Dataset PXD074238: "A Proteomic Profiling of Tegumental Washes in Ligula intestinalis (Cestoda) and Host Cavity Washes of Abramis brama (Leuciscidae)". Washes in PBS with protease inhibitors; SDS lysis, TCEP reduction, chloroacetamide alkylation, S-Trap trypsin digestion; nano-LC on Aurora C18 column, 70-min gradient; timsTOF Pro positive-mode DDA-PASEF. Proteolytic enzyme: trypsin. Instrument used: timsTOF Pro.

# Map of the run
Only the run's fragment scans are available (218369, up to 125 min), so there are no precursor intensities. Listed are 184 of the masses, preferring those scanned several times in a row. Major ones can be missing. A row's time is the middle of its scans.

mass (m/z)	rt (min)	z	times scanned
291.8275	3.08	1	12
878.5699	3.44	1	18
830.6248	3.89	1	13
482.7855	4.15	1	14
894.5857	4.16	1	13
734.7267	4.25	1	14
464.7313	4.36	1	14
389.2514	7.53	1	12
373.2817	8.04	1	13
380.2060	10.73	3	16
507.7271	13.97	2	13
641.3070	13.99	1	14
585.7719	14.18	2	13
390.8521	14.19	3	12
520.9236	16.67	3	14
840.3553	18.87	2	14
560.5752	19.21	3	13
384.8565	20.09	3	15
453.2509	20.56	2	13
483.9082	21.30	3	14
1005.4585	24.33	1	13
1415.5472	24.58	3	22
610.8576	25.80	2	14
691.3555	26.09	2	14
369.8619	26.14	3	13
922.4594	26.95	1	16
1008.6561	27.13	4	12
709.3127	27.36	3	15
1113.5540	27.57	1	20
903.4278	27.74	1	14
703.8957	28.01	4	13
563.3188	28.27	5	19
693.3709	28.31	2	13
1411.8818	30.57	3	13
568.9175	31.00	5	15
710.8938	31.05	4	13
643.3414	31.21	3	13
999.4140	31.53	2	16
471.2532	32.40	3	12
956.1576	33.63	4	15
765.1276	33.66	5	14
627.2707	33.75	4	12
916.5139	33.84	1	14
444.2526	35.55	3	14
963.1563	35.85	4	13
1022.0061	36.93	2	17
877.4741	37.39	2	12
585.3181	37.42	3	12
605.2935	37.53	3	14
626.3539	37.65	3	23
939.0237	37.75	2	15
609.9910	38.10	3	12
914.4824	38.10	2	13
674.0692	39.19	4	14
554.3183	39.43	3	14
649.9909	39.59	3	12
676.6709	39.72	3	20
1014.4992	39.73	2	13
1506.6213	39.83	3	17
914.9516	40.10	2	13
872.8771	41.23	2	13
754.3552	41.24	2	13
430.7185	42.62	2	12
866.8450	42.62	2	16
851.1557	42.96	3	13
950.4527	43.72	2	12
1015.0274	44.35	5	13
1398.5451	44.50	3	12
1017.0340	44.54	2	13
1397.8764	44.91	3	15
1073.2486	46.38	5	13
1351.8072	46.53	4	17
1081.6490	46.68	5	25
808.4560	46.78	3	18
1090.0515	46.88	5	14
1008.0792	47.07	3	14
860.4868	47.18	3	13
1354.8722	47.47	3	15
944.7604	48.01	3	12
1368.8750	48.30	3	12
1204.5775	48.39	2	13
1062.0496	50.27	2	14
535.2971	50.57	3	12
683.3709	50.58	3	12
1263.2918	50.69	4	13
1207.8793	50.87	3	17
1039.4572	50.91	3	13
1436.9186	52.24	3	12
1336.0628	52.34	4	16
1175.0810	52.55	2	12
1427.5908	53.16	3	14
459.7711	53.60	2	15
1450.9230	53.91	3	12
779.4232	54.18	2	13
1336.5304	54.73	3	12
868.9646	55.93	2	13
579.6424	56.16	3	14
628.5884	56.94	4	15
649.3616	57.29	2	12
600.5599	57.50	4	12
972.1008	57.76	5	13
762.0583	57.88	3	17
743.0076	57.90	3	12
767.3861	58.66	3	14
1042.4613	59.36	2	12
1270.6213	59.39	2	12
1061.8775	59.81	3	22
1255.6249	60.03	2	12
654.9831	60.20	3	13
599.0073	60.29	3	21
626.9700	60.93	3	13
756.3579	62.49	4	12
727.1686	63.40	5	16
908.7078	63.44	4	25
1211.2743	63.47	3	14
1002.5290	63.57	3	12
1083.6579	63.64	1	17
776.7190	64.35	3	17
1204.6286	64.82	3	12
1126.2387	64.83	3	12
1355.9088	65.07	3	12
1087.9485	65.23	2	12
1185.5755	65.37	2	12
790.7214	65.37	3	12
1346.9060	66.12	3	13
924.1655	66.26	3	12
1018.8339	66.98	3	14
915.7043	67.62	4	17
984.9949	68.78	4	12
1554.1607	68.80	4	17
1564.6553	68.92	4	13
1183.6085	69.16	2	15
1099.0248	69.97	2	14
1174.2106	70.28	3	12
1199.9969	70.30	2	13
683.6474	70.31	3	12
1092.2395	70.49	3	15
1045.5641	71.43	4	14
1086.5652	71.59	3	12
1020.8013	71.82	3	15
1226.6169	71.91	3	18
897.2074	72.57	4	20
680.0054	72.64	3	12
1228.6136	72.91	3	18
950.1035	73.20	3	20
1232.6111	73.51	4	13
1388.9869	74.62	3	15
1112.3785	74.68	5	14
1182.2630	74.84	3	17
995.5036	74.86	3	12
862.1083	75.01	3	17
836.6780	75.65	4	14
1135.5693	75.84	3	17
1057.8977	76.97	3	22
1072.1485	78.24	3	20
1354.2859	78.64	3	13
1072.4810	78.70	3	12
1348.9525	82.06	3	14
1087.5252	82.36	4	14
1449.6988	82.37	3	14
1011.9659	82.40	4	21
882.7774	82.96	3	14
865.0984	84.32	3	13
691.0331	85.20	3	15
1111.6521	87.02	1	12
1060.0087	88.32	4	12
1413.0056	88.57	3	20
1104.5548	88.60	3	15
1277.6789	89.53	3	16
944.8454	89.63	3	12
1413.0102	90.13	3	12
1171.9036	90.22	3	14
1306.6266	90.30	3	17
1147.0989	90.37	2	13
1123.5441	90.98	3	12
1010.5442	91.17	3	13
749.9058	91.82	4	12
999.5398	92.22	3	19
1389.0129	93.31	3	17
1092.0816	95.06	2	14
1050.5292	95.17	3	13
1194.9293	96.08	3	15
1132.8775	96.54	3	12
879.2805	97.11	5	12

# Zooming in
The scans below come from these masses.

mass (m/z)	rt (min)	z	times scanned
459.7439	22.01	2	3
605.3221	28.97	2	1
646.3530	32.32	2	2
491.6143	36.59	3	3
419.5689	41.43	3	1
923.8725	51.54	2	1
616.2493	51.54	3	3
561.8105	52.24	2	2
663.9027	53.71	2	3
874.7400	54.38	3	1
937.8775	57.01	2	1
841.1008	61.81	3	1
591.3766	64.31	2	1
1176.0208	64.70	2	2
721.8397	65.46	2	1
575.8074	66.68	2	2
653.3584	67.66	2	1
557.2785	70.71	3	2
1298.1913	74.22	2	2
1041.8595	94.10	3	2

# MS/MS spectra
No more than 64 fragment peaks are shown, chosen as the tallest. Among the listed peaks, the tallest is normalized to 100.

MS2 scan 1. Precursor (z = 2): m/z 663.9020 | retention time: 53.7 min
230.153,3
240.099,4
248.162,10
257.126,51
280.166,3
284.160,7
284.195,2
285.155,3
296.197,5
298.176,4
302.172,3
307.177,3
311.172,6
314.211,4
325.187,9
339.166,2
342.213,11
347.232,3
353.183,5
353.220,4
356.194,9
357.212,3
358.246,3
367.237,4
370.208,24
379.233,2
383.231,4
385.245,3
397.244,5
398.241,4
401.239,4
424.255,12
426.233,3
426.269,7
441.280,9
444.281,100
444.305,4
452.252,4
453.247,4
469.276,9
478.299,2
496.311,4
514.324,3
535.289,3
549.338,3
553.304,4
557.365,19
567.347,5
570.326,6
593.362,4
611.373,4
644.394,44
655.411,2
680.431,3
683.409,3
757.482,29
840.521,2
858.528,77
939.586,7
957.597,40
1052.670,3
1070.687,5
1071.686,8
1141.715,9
What it could be: {"GQALVTLSLPVTK": "almost certain"}
Identified fragments:
444.28: y4
858.53: y8
257.13: b3
644.39: y6
957.60: y9
757.48: y7
370.21: b4
557.37: y5
342.21: a4
248.16: y2
441.28: a5
469.28: b5
1141.72: y11
284.16: internal-TLS-H2O
426.27: y4-H2O
939.59: y9-H2O
570.33: b6
1070.69: y10
353.18: b4-NH3
397.24: internal-SLPV
553.30: b6-NH3
298.18: internal-SLP
240.10: b3-NH3
452.25: b5-NH3
401.24: internal-VTLS
1052.67: y10-H2O
683.41: b7
385.25: internal-ALVT
302.17: internal-TLS
347.23: y3
280.17: internal-SLP-H2O
230.15: y2-H2O
840.52: y8-H2O
655.41: a7
284.20: internal-ALV

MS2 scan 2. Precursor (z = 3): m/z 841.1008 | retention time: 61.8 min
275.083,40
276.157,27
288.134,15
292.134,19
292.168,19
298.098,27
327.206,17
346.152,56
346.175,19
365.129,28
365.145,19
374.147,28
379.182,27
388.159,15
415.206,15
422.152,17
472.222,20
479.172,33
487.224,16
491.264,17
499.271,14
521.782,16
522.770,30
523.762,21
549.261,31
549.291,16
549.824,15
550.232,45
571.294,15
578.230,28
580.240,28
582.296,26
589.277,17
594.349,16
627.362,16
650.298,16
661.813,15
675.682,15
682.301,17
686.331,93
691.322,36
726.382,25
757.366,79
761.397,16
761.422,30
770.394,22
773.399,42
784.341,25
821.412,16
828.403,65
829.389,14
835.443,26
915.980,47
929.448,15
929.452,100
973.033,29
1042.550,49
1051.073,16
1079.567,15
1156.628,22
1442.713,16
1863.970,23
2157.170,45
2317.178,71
What it could be: {"GFC[Carbamidomethyl]GGVIYKPTWILTAAHC[Carbamidomethyl]LEK": "almost certain"}
Identified fragments:
929.45: y8
686.33: y5
757.37: y6
2317.18: y20
828.40: y7
1042.55: y9
915.98: y15^2
2157.17: y19
275.08: internal-C[Carbamidomethyl]GG
691.32: b7
479.17: b5
549.26: y4
365.13: b3
578.23: b6
374.15: internal-C[Carbamidomethyl]GGV
276.16: y2
379.18: y6^2
298.10: internal-HC[Carbamidomethyl]
770.39: y13^2
292.17: internal-YK
327.21: internal-KPT
422.15: b4
761.40: y13-H2O^2
521.78: y9^2
288.13: internal-TW

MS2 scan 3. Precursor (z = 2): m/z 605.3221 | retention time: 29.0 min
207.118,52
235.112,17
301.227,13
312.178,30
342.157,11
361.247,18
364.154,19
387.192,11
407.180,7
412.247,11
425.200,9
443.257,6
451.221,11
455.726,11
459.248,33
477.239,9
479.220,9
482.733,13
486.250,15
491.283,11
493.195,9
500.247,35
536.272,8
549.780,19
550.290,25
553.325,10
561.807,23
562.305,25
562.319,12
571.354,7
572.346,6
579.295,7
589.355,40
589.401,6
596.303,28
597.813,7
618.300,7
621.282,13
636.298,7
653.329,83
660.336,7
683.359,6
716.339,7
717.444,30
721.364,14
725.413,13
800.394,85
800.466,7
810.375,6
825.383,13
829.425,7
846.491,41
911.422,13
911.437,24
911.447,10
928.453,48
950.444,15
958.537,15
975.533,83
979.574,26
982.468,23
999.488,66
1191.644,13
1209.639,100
What it could be: {"SFEEKVETLK": "almost certain"}
Identified fragments:
1209.64: prec
975.53: y8
846.49: y7
589.36: y5
717.44: y6
562.31: y9^2 13C
561.81: y9^2
364.15: b3
361.25: y3
235.11: b2
950.44: b8
621.28: b5
493.20: b4
425.20: b7^2
571.35: y5-H2O

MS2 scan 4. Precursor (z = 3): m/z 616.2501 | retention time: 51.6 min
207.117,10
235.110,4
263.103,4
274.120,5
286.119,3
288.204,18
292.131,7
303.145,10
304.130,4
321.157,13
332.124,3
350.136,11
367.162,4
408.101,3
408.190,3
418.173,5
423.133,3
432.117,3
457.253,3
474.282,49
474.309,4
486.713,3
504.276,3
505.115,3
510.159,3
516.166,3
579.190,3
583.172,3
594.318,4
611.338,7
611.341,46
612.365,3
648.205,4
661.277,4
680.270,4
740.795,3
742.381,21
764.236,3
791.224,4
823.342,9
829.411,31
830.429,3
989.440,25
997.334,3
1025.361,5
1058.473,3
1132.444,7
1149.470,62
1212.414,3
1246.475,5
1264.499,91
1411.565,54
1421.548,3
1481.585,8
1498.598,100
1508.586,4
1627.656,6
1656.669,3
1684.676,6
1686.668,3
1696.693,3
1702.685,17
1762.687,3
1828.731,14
What it could be: {"GSGFSFDC[Carbamidomethyl]C[Carbamidomethyl]SMHWIR": "almost certain"}
Identified fragments:
1498.60: y11
1264.50: y9
1149.47: y8
1411.57: y10
474.28: y3
611.34: y4
829.41: y6
989.44: y7
742.38: y5
288.20: y2
1702.69: y13
350.14: internal-SFD
823.34: y12^2
1481.59: y11-NH3
1132.44: y8-NH3
292.13: internal-SGF
1627.66: y12-H2O
1684.68: y13-H2O
418.17: b5-H2O
274.12: internal-SGF-H2O
1246.48: y9-H2O
680.27: b7-H2O
594.32: y4-NH3
263.10: internal-FD
457.25: y3-NH3
486.71: y7-NH3^2
332.12: internal-SFD-H2O
740.80: y11-H2O^2
423.13: internal-FDC[Carbamidomethyl]
516.17: internal-C[Carbamidomethyl]SMH
408.10: internal-C[Carbamidomethyl]C[Carbamidomethyl]S

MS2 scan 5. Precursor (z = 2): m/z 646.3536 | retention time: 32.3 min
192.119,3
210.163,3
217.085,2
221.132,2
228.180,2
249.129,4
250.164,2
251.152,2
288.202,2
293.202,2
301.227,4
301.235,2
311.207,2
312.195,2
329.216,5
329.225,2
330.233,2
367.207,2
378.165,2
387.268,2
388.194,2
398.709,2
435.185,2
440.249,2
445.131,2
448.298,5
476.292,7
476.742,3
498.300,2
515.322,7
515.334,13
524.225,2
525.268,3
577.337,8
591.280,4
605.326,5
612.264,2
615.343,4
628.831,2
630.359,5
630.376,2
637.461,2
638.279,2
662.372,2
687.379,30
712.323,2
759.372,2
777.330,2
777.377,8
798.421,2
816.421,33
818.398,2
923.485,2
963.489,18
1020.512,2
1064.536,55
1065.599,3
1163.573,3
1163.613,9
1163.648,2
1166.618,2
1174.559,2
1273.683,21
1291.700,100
What it could be: {"KVTFEGDQVLR": "almost certain"}
Identified fragments:
1291.70: prec
1064.54: y9
816.42: y7
687.38: y6
963.49: y8
515.33: y4
1163.61: y10
577.34: a5
777.38: b7
476.29: b4
630.36: y5
329.22: b3
605.33: b5
301.23: a3
210.16: b2-H2O
798.42: y7-H2O
311.21: b3-H2O
312.20: b3-NH3
435.19: internal-TFEG
378.17: internal-TFE
498.30: y4-NH3
387.27: y3
759.37: b7-H2O
288.20: y2

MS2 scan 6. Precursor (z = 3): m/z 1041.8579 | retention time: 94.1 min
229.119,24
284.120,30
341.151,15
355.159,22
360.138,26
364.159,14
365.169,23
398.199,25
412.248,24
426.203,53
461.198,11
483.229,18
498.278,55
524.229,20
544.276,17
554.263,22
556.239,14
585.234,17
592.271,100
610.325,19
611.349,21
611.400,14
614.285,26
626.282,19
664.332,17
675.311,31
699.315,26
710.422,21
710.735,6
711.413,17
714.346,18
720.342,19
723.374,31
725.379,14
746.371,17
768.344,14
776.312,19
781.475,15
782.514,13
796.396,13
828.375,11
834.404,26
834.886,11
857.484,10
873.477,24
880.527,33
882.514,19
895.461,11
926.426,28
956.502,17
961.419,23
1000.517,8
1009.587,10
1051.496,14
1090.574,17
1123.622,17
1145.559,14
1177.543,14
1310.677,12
What it could be: {"TGPAATTLNDVMQAESIIADNEVAVIGFFK as its M+1 isotope": "less likely", "TGPAATTLNDVMQAESIIADN[Deamidated]EVAVIGFFK": "less likely", "TGPAATTLN[Deamidated]DVMQAESIIADNEVAVIGFFK": "less likely", "TGPAATTLNDVMQ[Deamidated]AESIIADNEVAVIGFFK": "less likely"}
The 1 Da shift has two readings: isotope or deamidation.
Identified fragments (first sequence):
498.28: y4
880.53: y8
398.20: b5
611.35: y5
710.42: y6
1123.62: y10
781.48: y7
1009.59: y9

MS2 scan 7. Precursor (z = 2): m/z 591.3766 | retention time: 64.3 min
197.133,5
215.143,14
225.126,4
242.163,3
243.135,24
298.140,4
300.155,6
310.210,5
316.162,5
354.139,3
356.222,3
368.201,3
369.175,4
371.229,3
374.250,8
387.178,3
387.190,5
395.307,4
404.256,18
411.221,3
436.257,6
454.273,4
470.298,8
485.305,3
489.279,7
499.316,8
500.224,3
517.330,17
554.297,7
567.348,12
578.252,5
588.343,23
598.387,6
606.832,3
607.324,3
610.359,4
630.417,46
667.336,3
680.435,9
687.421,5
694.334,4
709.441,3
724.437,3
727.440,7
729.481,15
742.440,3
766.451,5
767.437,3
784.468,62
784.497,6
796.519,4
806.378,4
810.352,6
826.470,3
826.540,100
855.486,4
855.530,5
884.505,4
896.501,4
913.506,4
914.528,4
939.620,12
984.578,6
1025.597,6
What it could be: {"ELLPVLISGIK": "highly likely"}
Identified fragments:
826.54: y8
630.42: y6
243.14: b2
404.26: y4
517.33: y5
729.48: y7
215.14: a2
567.35: internal-PVLISG
939.62: y9
499.32: y5-H2O
310.21: internal-LPV
225.13: b2-H2O
371.23: internal-LISG
356.22: b3

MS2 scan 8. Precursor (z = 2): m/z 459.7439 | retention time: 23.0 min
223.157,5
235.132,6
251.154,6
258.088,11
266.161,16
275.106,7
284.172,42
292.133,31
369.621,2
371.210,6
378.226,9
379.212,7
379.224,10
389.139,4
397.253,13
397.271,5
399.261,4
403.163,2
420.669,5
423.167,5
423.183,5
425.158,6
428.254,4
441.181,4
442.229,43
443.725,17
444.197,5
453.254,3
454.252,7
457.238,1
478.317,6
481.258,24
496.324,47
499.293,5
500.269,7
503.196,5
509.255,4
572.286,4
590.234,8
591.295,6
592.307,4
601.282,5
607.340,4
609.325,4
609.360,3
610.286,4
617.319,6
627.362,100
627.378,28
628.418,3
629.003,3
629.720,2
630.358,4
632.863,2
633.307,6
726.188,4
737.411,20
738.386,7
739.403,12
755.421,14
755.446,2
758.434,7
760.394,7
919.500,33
What it could be: {"YQMVIHK": "almost certain"}
Identified fragments:
627.36: y5
496.32: y4
284.17: y2
292.13: b2
481.26: internal-MVIH
266.16: y2-H2O
755.42: y6
397.25: y3
275.11: b2-NH3
738.39: y6-NH3
617.32: b5-H2O
423.17: b3

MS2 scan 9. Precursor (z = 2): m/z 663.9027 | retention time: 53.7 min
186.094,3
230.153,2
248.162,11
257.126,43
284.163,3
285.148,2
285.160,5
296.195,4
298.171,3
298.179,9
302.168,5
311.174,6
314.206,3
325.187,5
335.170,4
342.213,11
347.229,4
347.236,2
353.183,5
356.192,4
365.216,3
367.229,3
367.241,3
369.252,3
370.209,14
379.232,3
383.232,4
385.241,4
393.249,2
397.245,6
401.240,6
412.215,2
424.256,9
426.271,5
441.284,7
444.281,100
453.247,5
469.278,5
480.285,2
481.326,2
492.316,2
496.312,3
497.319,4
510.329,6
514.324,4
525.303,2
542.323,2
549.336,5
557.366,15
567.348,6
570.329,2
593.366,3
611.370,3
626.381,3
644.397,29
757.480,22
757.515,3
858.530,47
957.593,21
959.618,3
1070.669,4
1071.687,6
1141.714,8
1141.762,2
Same precursor as scan 1 and at about the same time. Recurring here: that scan's y4, y5, y6, y7, y8, y9, y10 and y11.
What it could be: {"GQALVTLSLPVTK": "almost certain"}
Identified fragments:
444.28: y4
858.53: y8
257.13: b3
644.40: y6
757.48: y7
957.59: y9
557.37: y5
370.21: b4
248.16: y2
342.21: a4
1141.71: y11
441.28: a5
397.25: internal-SLPV
401.24: internal-VTLS
469.28: b5
426.27: y4-H2O
353.18: b4-NH3
347.23: y3
385.24: internal-ALVT
296.20: internal-LVT-H2O
1070.67: y10
314.21: internal-LVT
626.38: y6-H2O
570.33: b6
230.15: y2-H2O

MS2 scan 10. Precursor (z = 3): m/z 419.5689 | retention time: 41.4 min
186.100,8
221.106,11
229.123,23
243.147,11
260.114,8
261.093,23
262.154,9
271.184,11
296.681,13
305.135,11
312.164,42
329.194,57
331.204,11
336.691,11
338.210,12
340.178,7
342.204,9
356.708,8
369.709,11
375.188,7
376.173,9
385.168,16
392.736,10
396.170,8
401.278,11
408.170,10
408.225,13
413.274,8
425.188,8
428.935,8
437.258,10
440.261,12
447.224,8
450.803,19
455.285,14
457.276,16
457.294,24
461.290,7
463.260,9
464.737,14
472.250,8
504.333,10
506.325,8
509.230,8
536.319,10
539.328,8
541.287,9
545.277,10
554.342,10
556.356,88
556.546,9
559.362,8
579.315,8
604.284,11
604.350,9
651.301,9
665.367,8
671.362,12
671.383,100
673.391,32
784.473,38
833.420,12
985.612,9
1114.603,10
What it could be: {"VMQ[Deamidated]LLDVKPGR": "more likely than not", "VMQLLDVKPGR as its M+1 isotope": "less likely"}
The 1 Da shift has two readings: isotope or deamidation.
Identified fragments (first sequence):
671.38: y6
556.36: y5
329.19: y3
312.16: y3-NH3
784.47: y7
457.29: y4
440.26: y4-NH3
392.74: y7^2
342.20: internal-LLD
579.32: y10^2
539.33: y5-NH3

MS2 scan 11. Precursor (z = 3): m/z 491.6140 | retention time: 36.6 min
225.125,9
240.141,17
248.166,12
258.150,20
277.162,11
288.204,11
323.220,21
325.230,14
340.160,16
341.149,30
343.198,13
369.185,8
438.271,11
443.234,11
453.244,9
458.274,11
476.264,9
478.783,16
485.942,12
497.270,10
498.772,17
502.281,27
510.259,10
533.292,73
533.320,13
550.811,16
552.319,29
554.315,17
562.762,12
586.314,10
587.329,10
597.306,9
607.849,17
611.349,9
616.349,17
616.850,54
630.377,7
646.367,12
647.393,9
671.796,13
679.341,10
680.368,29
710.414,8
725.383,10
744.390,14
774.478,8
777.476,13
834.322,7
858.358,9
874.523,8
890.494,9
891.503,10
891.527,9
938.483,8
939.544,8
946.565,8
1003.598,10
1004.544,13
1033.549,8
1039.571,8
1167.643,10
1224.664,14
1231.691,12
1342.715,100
What it could be: {"IQAGTIDKLGSLEK": "almost certain"}
Identified fragments:
1342.72: y13-NH3
533.29: y5
680.37: y13^2
552.32: y10^2
616.35: y12^2
343.20: internal-AGTI
485.94: prec-NH3^3
646.37: y6
1231.69: y12
476.26: y4
225.13: b2-NH3
453.24: b5-H2O
774.48: y7

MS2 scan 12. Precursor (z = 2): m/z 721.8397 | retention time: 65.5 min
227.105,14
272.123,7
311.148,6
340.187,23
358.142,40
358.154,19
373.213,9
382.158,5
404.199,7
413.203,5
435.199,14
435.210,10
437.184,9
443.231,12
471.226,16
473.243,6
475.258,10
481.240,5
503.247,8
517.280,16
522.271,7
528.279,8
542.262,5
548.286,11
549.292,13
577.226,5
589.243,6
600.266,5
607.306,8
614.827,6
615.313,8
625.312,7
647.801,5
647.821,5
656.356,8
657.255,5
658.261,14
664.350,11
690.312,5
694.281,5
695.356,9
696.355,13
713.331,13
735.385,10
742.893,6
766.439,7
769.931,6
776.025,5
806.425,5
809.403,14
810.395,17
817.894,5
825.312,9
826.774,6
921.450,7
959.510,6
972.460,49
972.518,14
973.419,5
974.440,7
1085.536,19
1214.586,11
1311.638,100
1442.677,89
What it could be: {"MPELYNFLMER": "almost certain"}
Identified fragments:
1311.64: y10
1442.68: prec
972.46: y7
358.14: b3
340.19: internal-PEL
1085.54: y8
471.23: b4
809.40: y6
435.20: y3
713.33: prec-NH3^2
443.23: a4
1214.59: y9
548.29: y4
695.36: y5
503.25: internal-PELY

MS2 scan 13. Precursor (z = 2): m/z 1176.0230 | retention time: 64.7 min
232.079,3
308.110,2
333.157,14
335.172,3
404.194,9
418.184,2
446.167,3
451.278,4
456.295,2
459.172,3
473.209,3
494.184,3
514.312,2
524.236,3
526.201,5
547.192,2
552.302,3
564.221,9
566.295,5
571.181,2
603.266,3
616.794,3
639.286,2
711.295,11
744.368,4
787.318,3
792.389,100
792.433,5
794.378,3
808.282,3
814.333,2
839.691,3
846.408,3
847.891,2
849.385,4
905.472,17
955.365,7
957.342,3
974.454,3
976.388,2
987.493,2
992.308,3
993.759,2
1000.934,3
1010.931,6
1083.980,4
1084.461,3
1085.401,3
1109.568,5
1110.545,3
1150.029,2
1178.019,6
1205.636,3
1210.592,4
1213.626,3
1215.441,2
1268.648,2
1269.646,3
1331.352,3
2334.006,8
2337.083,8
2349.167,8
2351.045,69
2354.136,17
What it could be: {"NAFAC[Carbamidomethyl]FDEEGSGFIHEDHLR": "highly likely"}
Identified fragments:
333.16: b3
711.30: b6
564.22: b5
404.19: b4
955.37: b8
1210.59: y10
1000.93: y17-H2O^2
547.19: b5-NH3

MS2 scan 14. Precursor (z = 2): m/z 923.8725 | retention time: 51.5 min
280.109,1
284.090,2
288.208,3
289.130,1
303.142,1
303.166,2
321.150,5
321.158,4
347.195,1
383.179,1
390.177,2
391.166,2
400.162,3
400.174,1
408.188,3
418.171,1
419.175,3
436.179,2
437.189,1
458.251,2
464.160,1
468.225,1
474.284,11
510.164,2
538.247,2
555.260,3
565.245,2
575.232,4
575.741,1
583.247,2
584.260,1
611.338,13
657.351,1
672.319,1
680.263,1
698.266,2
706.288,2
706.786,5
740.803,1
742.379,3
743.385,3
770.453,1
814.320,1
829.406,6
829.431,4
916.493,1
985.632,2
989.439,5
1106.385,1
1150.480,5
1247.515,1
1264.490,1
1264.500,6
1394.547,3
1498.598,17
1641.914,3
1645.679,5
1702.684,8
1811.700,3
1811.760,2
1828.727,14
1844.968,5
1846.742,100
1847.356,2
Same neutral mass as scan 4, in a different charge state and at about the same time. Shared peaks include that scan's y3, y4, y5, y6, y7, y9, y11 and y13.
What it could be: {"GSGFSFDC[Carbamidomethyl]C[Carbamidomethyl]SMHWIR": "almost certain"}
Identified fragments:
1846.74: prec
1498.60: y11
611.34: y4
474.28: y3
1702.68: y13
829.41: y6
1264.50: y9
1645.68: y12
989.44: y7
575.23: y8^2
408.19: a5
1394.55: y10-NH3
288.21: y2
742.38: y5
565.25: b6-H2O
510.16: internal-SFDC[Carbamidomethyl]
436.18: b5
706.29: y10^2
698.27: b7
583.25: b6
418.17: b5-H2O
814.32: y12-H2O^2
740.80: y11-H2O^2
680.26: b7-H2O

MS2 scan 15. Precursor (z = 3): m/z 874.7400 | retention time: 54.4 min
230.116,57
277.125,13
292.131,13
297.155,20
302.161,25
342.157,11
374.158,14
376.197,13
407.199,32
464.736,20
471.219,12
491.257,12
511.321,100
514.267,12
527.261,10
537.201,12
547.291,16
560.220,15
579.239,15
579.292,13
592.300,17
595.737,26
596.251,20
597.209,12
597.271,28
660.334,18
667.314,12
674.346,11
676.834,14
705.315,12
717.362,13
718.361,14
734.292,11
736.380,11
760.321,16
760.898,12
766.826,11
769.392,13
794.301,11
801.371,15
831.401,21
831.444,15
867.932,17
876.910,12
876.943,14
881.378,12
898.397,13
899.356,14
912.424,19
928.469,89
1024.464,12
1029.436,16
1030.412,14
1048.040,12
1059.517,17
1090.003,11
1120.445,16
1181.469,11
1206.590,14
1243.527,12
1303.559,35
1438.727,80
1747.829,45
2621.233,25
What it could be: not identified

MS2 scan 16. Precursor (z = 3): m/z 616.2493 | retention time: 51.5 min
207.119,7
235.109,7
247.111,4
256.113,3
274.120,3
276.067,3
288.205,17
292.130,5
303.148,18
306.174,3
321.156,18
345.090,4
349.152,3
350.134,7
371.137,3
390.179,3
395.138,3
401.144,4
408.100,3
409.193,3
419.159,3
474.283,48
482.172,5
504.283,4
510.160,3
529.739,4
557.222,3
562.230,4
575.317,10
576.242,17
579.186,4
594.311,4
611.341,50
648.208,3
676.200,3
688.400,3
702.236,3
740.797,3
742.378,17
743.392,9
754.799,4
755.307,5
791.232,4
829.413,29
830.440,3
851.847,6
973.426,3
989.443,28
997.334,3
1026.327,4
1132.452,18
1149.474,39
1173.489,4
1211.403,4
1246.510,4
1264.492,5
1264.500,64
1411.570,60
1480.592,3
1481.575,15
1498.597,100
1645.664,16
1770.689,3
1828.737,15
The same precursor as scan 4 and at about the same time. The peaks in common include that scan's y4, y5, y6, y7, y8, y9, y10 and y11.
What it could be: {"GSGFSFDC[Carbamidomethyl]C[Carbamidomethyl]SMHWIR": "almost certain"}
Identified fragments:
1498.60: y11
1264.50: y9
1411.57: y10
611.34: y4
474.28: y3
1149.47: y8
829.41: y6
989.44: y7
1132.45: y8-NH3
321.16: a4
288.21: y2
742.38: y5
1645.66: y12
1481.58: y11-NH3
350.13: internal-SFD
235.11: internal-FS
851.85: y13^2
292.13: internal-SGF
594.31: y4-NH3
306.17: y4^2
1480.59: y11-H2O
740.80: y11-H2O^2
274.12: internal-SGF-H2O
276.07: internal-DC[Carbamidomethyl]
349.15: b4
408.10: internal-C[Carbamidomethyl]C[Carbamidomethyl]S

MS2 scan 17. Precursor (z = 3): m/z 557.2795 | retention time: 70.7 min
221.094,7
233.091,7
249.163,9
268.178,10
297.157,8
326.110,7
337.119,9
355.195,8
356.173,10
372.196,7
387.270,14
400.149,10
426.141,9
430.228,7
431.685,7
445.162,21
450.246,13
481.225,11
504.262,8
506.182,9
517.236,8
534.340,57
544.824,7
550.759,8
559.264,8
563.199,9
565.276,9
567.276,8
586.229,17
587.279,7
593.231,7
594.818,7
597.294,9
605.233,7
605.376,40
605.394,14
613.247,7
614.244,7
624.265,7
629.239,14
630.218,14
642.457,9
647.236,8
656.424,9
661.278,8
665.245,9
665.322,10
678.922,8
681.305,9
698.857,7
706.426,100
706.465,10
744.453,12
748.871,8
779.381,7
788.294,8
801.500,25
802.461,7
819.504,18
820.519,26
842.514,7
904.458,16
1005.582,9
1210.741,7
What it could be: {"GYGDGNTWLTAFVLR": "almost certain"}
Identified fragments:
706.43: y6
534.34: y4
605.38: y5
801.50: y7-H2O
819.50: y7
387.27: y3
665.25: b7
1005.58: y8
647.24: b7-H2O
544.82: y9-H2O^2
221.09: b2

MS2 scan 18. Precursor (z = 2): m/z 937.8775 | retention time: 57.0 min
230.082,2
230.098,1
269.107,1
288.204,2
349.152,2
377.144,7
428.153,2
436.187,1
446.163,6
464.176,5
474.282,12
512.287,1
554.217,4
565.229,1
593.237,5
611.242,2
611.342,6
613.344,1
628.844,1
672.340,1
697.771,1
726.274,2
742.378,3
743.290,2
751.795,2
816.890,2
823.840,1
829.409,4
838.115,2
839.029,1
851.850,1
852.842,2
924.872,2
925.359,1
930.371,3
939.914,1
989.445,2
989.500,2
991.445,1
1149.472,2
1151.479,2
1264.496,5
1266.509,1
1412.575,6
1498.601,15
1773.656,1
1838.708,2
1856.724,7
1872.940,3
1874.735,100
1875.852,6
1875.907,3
Against scan 14, the neutral mass is about 28.01 Da heavier. Recurring here: scan 14's y2, y3, y4, y5, y6, y7, y9 and y11. Moved by the same mass: scan 14's b5 to 464.18, b6 to 611.24, b7 to 726.27.
What it could be: {"[Formyl]-GSGFSFDC[Carbamidomethyl]C[Carbamidomethyl]SMHWIR": "highly likely"}
Identified fragments:
1874.74: prec
1498.60: y11
474.28: y3
377.14: b4
446.16: b5-H2O
611.34: y4
593.24: b6-H2O
1264.50: y9
464.18: b5
829.41: y6
742.38: y5
349.15: a4
989.45: y7
288.20: y2
611.24: b6
726.27: b7
1149.47: y8
851.85: y13^2
697.77: y10-NH3^2

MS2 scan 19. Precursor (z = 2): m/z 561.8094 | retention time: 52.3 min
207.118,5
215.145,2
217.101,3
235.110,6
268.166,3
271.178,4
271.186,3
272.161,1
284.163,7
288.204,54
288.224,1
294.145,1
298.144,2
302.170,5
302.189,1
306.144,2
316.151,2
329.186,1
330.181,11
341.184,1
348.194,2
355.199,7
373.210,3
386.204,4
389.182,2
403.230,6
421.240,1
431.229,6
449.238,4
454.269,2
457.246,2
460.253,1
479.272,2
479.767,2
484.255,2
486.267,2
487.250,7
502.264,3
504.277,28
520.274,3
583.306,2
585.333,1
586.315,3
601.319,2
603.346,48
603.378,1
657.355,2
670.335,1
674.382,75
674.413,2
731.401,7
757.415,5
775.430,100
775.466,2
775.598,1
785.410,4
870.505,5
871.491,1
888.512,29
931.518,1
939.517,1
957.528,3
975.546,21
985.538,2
What it could be: {"FSLTAVTDLR": "almost certain"}
Identified fragments:
775.43: y7
674.38: y6
288.20: y2
603.35: y5
888.51: y8
504.28: y4
975.55: y9
330.18: b3-H2O
487.25: y4-NH3
235.11: b2
431.23: b4-H2O
403.23: y3
757.42: y7-H2O
870.51: y8-H2O
302.17: internal-SLT
386.20: y3-NH3
271.18: y2-NH3
449.24: b4
217.10: b2-H2O
957.53: y9-H2O
373.21: internal-SLTA
586.32: y5-NH3
502.26: b5-H2O
520.27: b5
348.19: b3
657.36: y6-NH3
316.15: internal-VTD
479.27: y9-H2O^2
479.77: y9-NH3^2
486.27: y4-H2O
272.16: internal-TAV
329.19: y6-NH3^2
585.33: y5-H2O
871.49: y8-NH3

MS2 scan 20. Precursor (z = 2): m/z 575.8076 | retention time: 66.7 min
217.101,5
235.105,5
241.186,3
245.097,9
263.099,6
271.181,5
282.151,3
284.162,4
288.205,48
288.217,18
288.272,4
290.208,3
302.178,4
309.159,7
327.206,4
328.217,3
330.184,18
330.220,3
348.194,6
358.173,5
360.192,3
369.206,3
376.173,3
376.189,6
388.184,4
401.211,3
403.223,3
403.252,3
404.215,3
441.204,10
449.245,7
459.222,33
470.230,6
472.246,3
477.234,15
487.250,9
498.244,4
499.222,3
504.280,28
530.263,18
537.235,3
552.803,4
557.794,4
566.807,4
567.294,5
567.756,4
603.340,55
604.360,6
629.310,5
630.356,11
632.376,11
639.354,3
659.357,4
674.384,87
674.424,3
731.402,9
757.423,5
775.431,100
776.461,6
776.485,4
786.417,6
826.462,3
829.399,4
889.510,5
Against scan 19, this peptide measures about 28.00 Da heavier. The peaks in common include scan 19's y2, y3, y4, y5, y6 and y7. Shifted by that mass: scan 19's b2 to 263.10, b3 to 376.19, b4 to 477.23.
What it could be: {"[Formyl]-FSLTAVTDLR": "highly likely"}
Identified fragments:
775.43: y7
674.38: y6
603.34: y5
288.21: y2
459.22: b4-H2O
504.28: y4
530.26: b5-H2O
477.23: b4
487.25: y4-NH3
245.10: b2-H2O
263.10: b2
348.19: a3
376.19: b3
235.11: a2
757.42: y7-H2O
358.17: b3-H2O
271.18: y2-NH3
567.29: prec-NH3^2
302.18: y5^2
566.81: prec-H2O^2
403.22: y3

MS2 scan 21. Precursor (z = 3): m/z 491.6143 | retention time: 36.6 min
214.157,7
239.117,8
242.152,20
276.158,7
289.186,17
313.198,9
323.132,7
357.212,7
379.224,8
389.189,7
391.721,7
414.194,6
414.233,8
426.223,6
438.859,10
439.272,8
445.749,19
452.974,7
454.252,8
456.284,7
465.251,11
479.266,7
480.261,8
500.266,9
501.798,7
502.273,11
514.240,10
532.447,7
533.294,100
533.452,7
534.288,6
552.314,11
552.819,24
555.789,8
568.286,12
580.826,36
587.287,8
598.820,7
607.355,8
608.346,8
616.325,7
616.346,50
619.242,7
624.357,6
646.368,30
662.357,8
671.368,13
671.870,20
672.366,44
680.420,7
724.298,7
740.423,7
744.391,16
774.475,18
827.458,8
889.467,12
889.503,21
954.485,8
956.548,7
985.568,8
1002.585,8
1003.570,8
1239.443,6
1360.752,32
Same precursor as scan 11 and at about the same time. The peaks in common include scan 11's y5, y6, y7, y10^2 and y12^2.
What it could be: {"IQAGTIDKLGSLEK": "almost certain"}
Identified fragments:
533.29: y5
616.35: y12^2
580.83: y11^2
646.37: y6
889.50: y8
242.15: b2
671.87: y13-NH3^2
774.48: y7
671.37: y13-H2O^2
552.31: y10^2
827.46: b8
379.22: y7-NH3^2
414.23: b8^2
1002.59: y9
985.57: y9-NH3
214.16: a2
501.80: y9^2
276.16: y2
357.21: internal-IDK
534.29: b11-NH3^2

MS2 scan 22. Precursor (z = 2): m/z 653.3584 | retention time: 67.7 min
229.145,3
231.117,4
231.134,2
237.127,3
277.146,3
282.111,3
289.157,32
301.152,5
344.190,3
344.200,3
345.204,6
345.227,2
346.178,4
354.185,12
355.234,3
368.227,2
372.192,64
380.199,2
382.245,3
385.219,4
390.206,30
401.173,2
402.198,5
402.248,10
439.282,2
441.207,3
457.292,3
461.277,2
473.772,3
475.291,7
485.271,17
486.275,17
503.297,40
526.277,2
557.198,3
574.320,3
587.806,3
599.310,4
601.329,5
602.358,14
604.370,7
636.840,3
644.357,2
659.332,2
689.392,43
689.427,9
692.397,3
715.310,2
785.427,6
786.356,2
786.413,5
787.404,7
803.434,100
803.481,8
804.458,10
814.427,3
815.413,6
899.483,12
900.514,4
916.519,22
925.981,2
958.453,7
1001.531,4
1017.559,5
What it could be: unassigned

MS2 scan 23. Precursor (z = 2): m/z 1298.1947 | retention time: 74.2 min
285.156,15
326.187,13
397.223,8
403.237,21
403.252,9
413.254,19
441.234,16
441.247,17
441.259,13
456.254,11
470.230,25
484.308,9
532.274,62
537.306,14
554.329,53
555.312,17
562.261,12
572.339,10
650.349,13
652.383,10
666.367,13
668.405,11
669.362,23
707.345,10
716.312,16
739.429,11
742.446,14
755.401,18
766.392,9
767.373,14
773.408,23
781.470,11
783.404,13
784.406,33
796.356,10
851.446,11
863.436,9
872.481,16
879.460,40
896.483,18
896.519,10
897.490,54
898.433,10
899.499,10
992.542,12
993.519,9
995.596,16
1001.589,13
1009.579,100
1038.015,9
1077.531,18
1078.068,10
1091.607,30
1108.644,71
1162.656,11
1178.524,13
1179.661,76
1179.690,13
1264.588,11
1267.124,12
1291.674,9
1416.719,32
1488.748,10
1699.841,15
What it could be: {"INNVIDNLIVAPGNFEVQIEEVR": "almost certain"}
Identified fragments:
1009.58: b9
1179.66: b11
1108.64: b10
532.27: y4
554.33: b5
879.46: b8-NH3
1416.72: y12
1091.61: b10-NH3
773.41: y6
669.36: b6
403.24: y3
413.25: a4
896.48: b8
755.40: y6-H2O
441.25: b4
872.48: y7
537.31: b5-NH3
783.40: b7
992.54: b9-NH3
1162.66: b11-NH3
1078.07: y19^2

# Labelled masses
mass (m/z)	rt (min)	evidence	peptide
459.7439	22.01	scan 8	YQMVIHK
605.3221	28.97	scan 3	SFEEKVETLK
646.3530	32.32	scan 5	KVTFEGDQVLR
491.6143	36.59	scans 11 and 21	IQAGTIDKLGSLEK
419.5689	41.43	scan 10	VMQ[Deamidated]LLDVKPGR (uncertain)
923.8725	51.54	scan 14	GSGFSFDC[Carbamidomethyl]C[Carbamidomethyl]SMHWIR
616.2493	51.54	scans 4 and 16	GSGFSFDC[Carbamidomethyl]C[Carbamidomethyl]SMHWIR
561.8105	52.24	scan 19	FSLTAVTDLR
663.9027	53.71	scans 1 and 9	GQALVTLSLPVTK
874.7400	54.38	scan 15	not assigned
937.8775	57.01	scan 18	[Formyl]-GSGFSFDC[Carbamidomethyl]C[Carbamidomethyl]SMHWIR
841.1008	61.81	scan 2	GFC[Carbamidomethyl]GGVIYKPTWILTAAHC[Carbamidomethyl]LEK
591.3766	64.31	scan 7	ELLPVLISGIK
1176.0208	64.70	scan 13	NAFAC[Carbamidomethyl]FDEEGSGFIHEDHLR
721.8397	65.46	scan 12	MPELYNFLMER
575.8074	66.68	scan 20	[Formyl]-FSLTAVTDLR
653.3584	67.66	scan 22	not assigned
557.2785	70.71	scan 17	GYGDGNTWLTAFVLR
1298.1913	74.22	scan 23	INNVIDNLIVAPGNFEVQIEEVR
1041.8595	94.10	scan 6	TGPAATTLNDVMQAESIIADNEVAVIGFFK as its M+1 isotope (uncertain)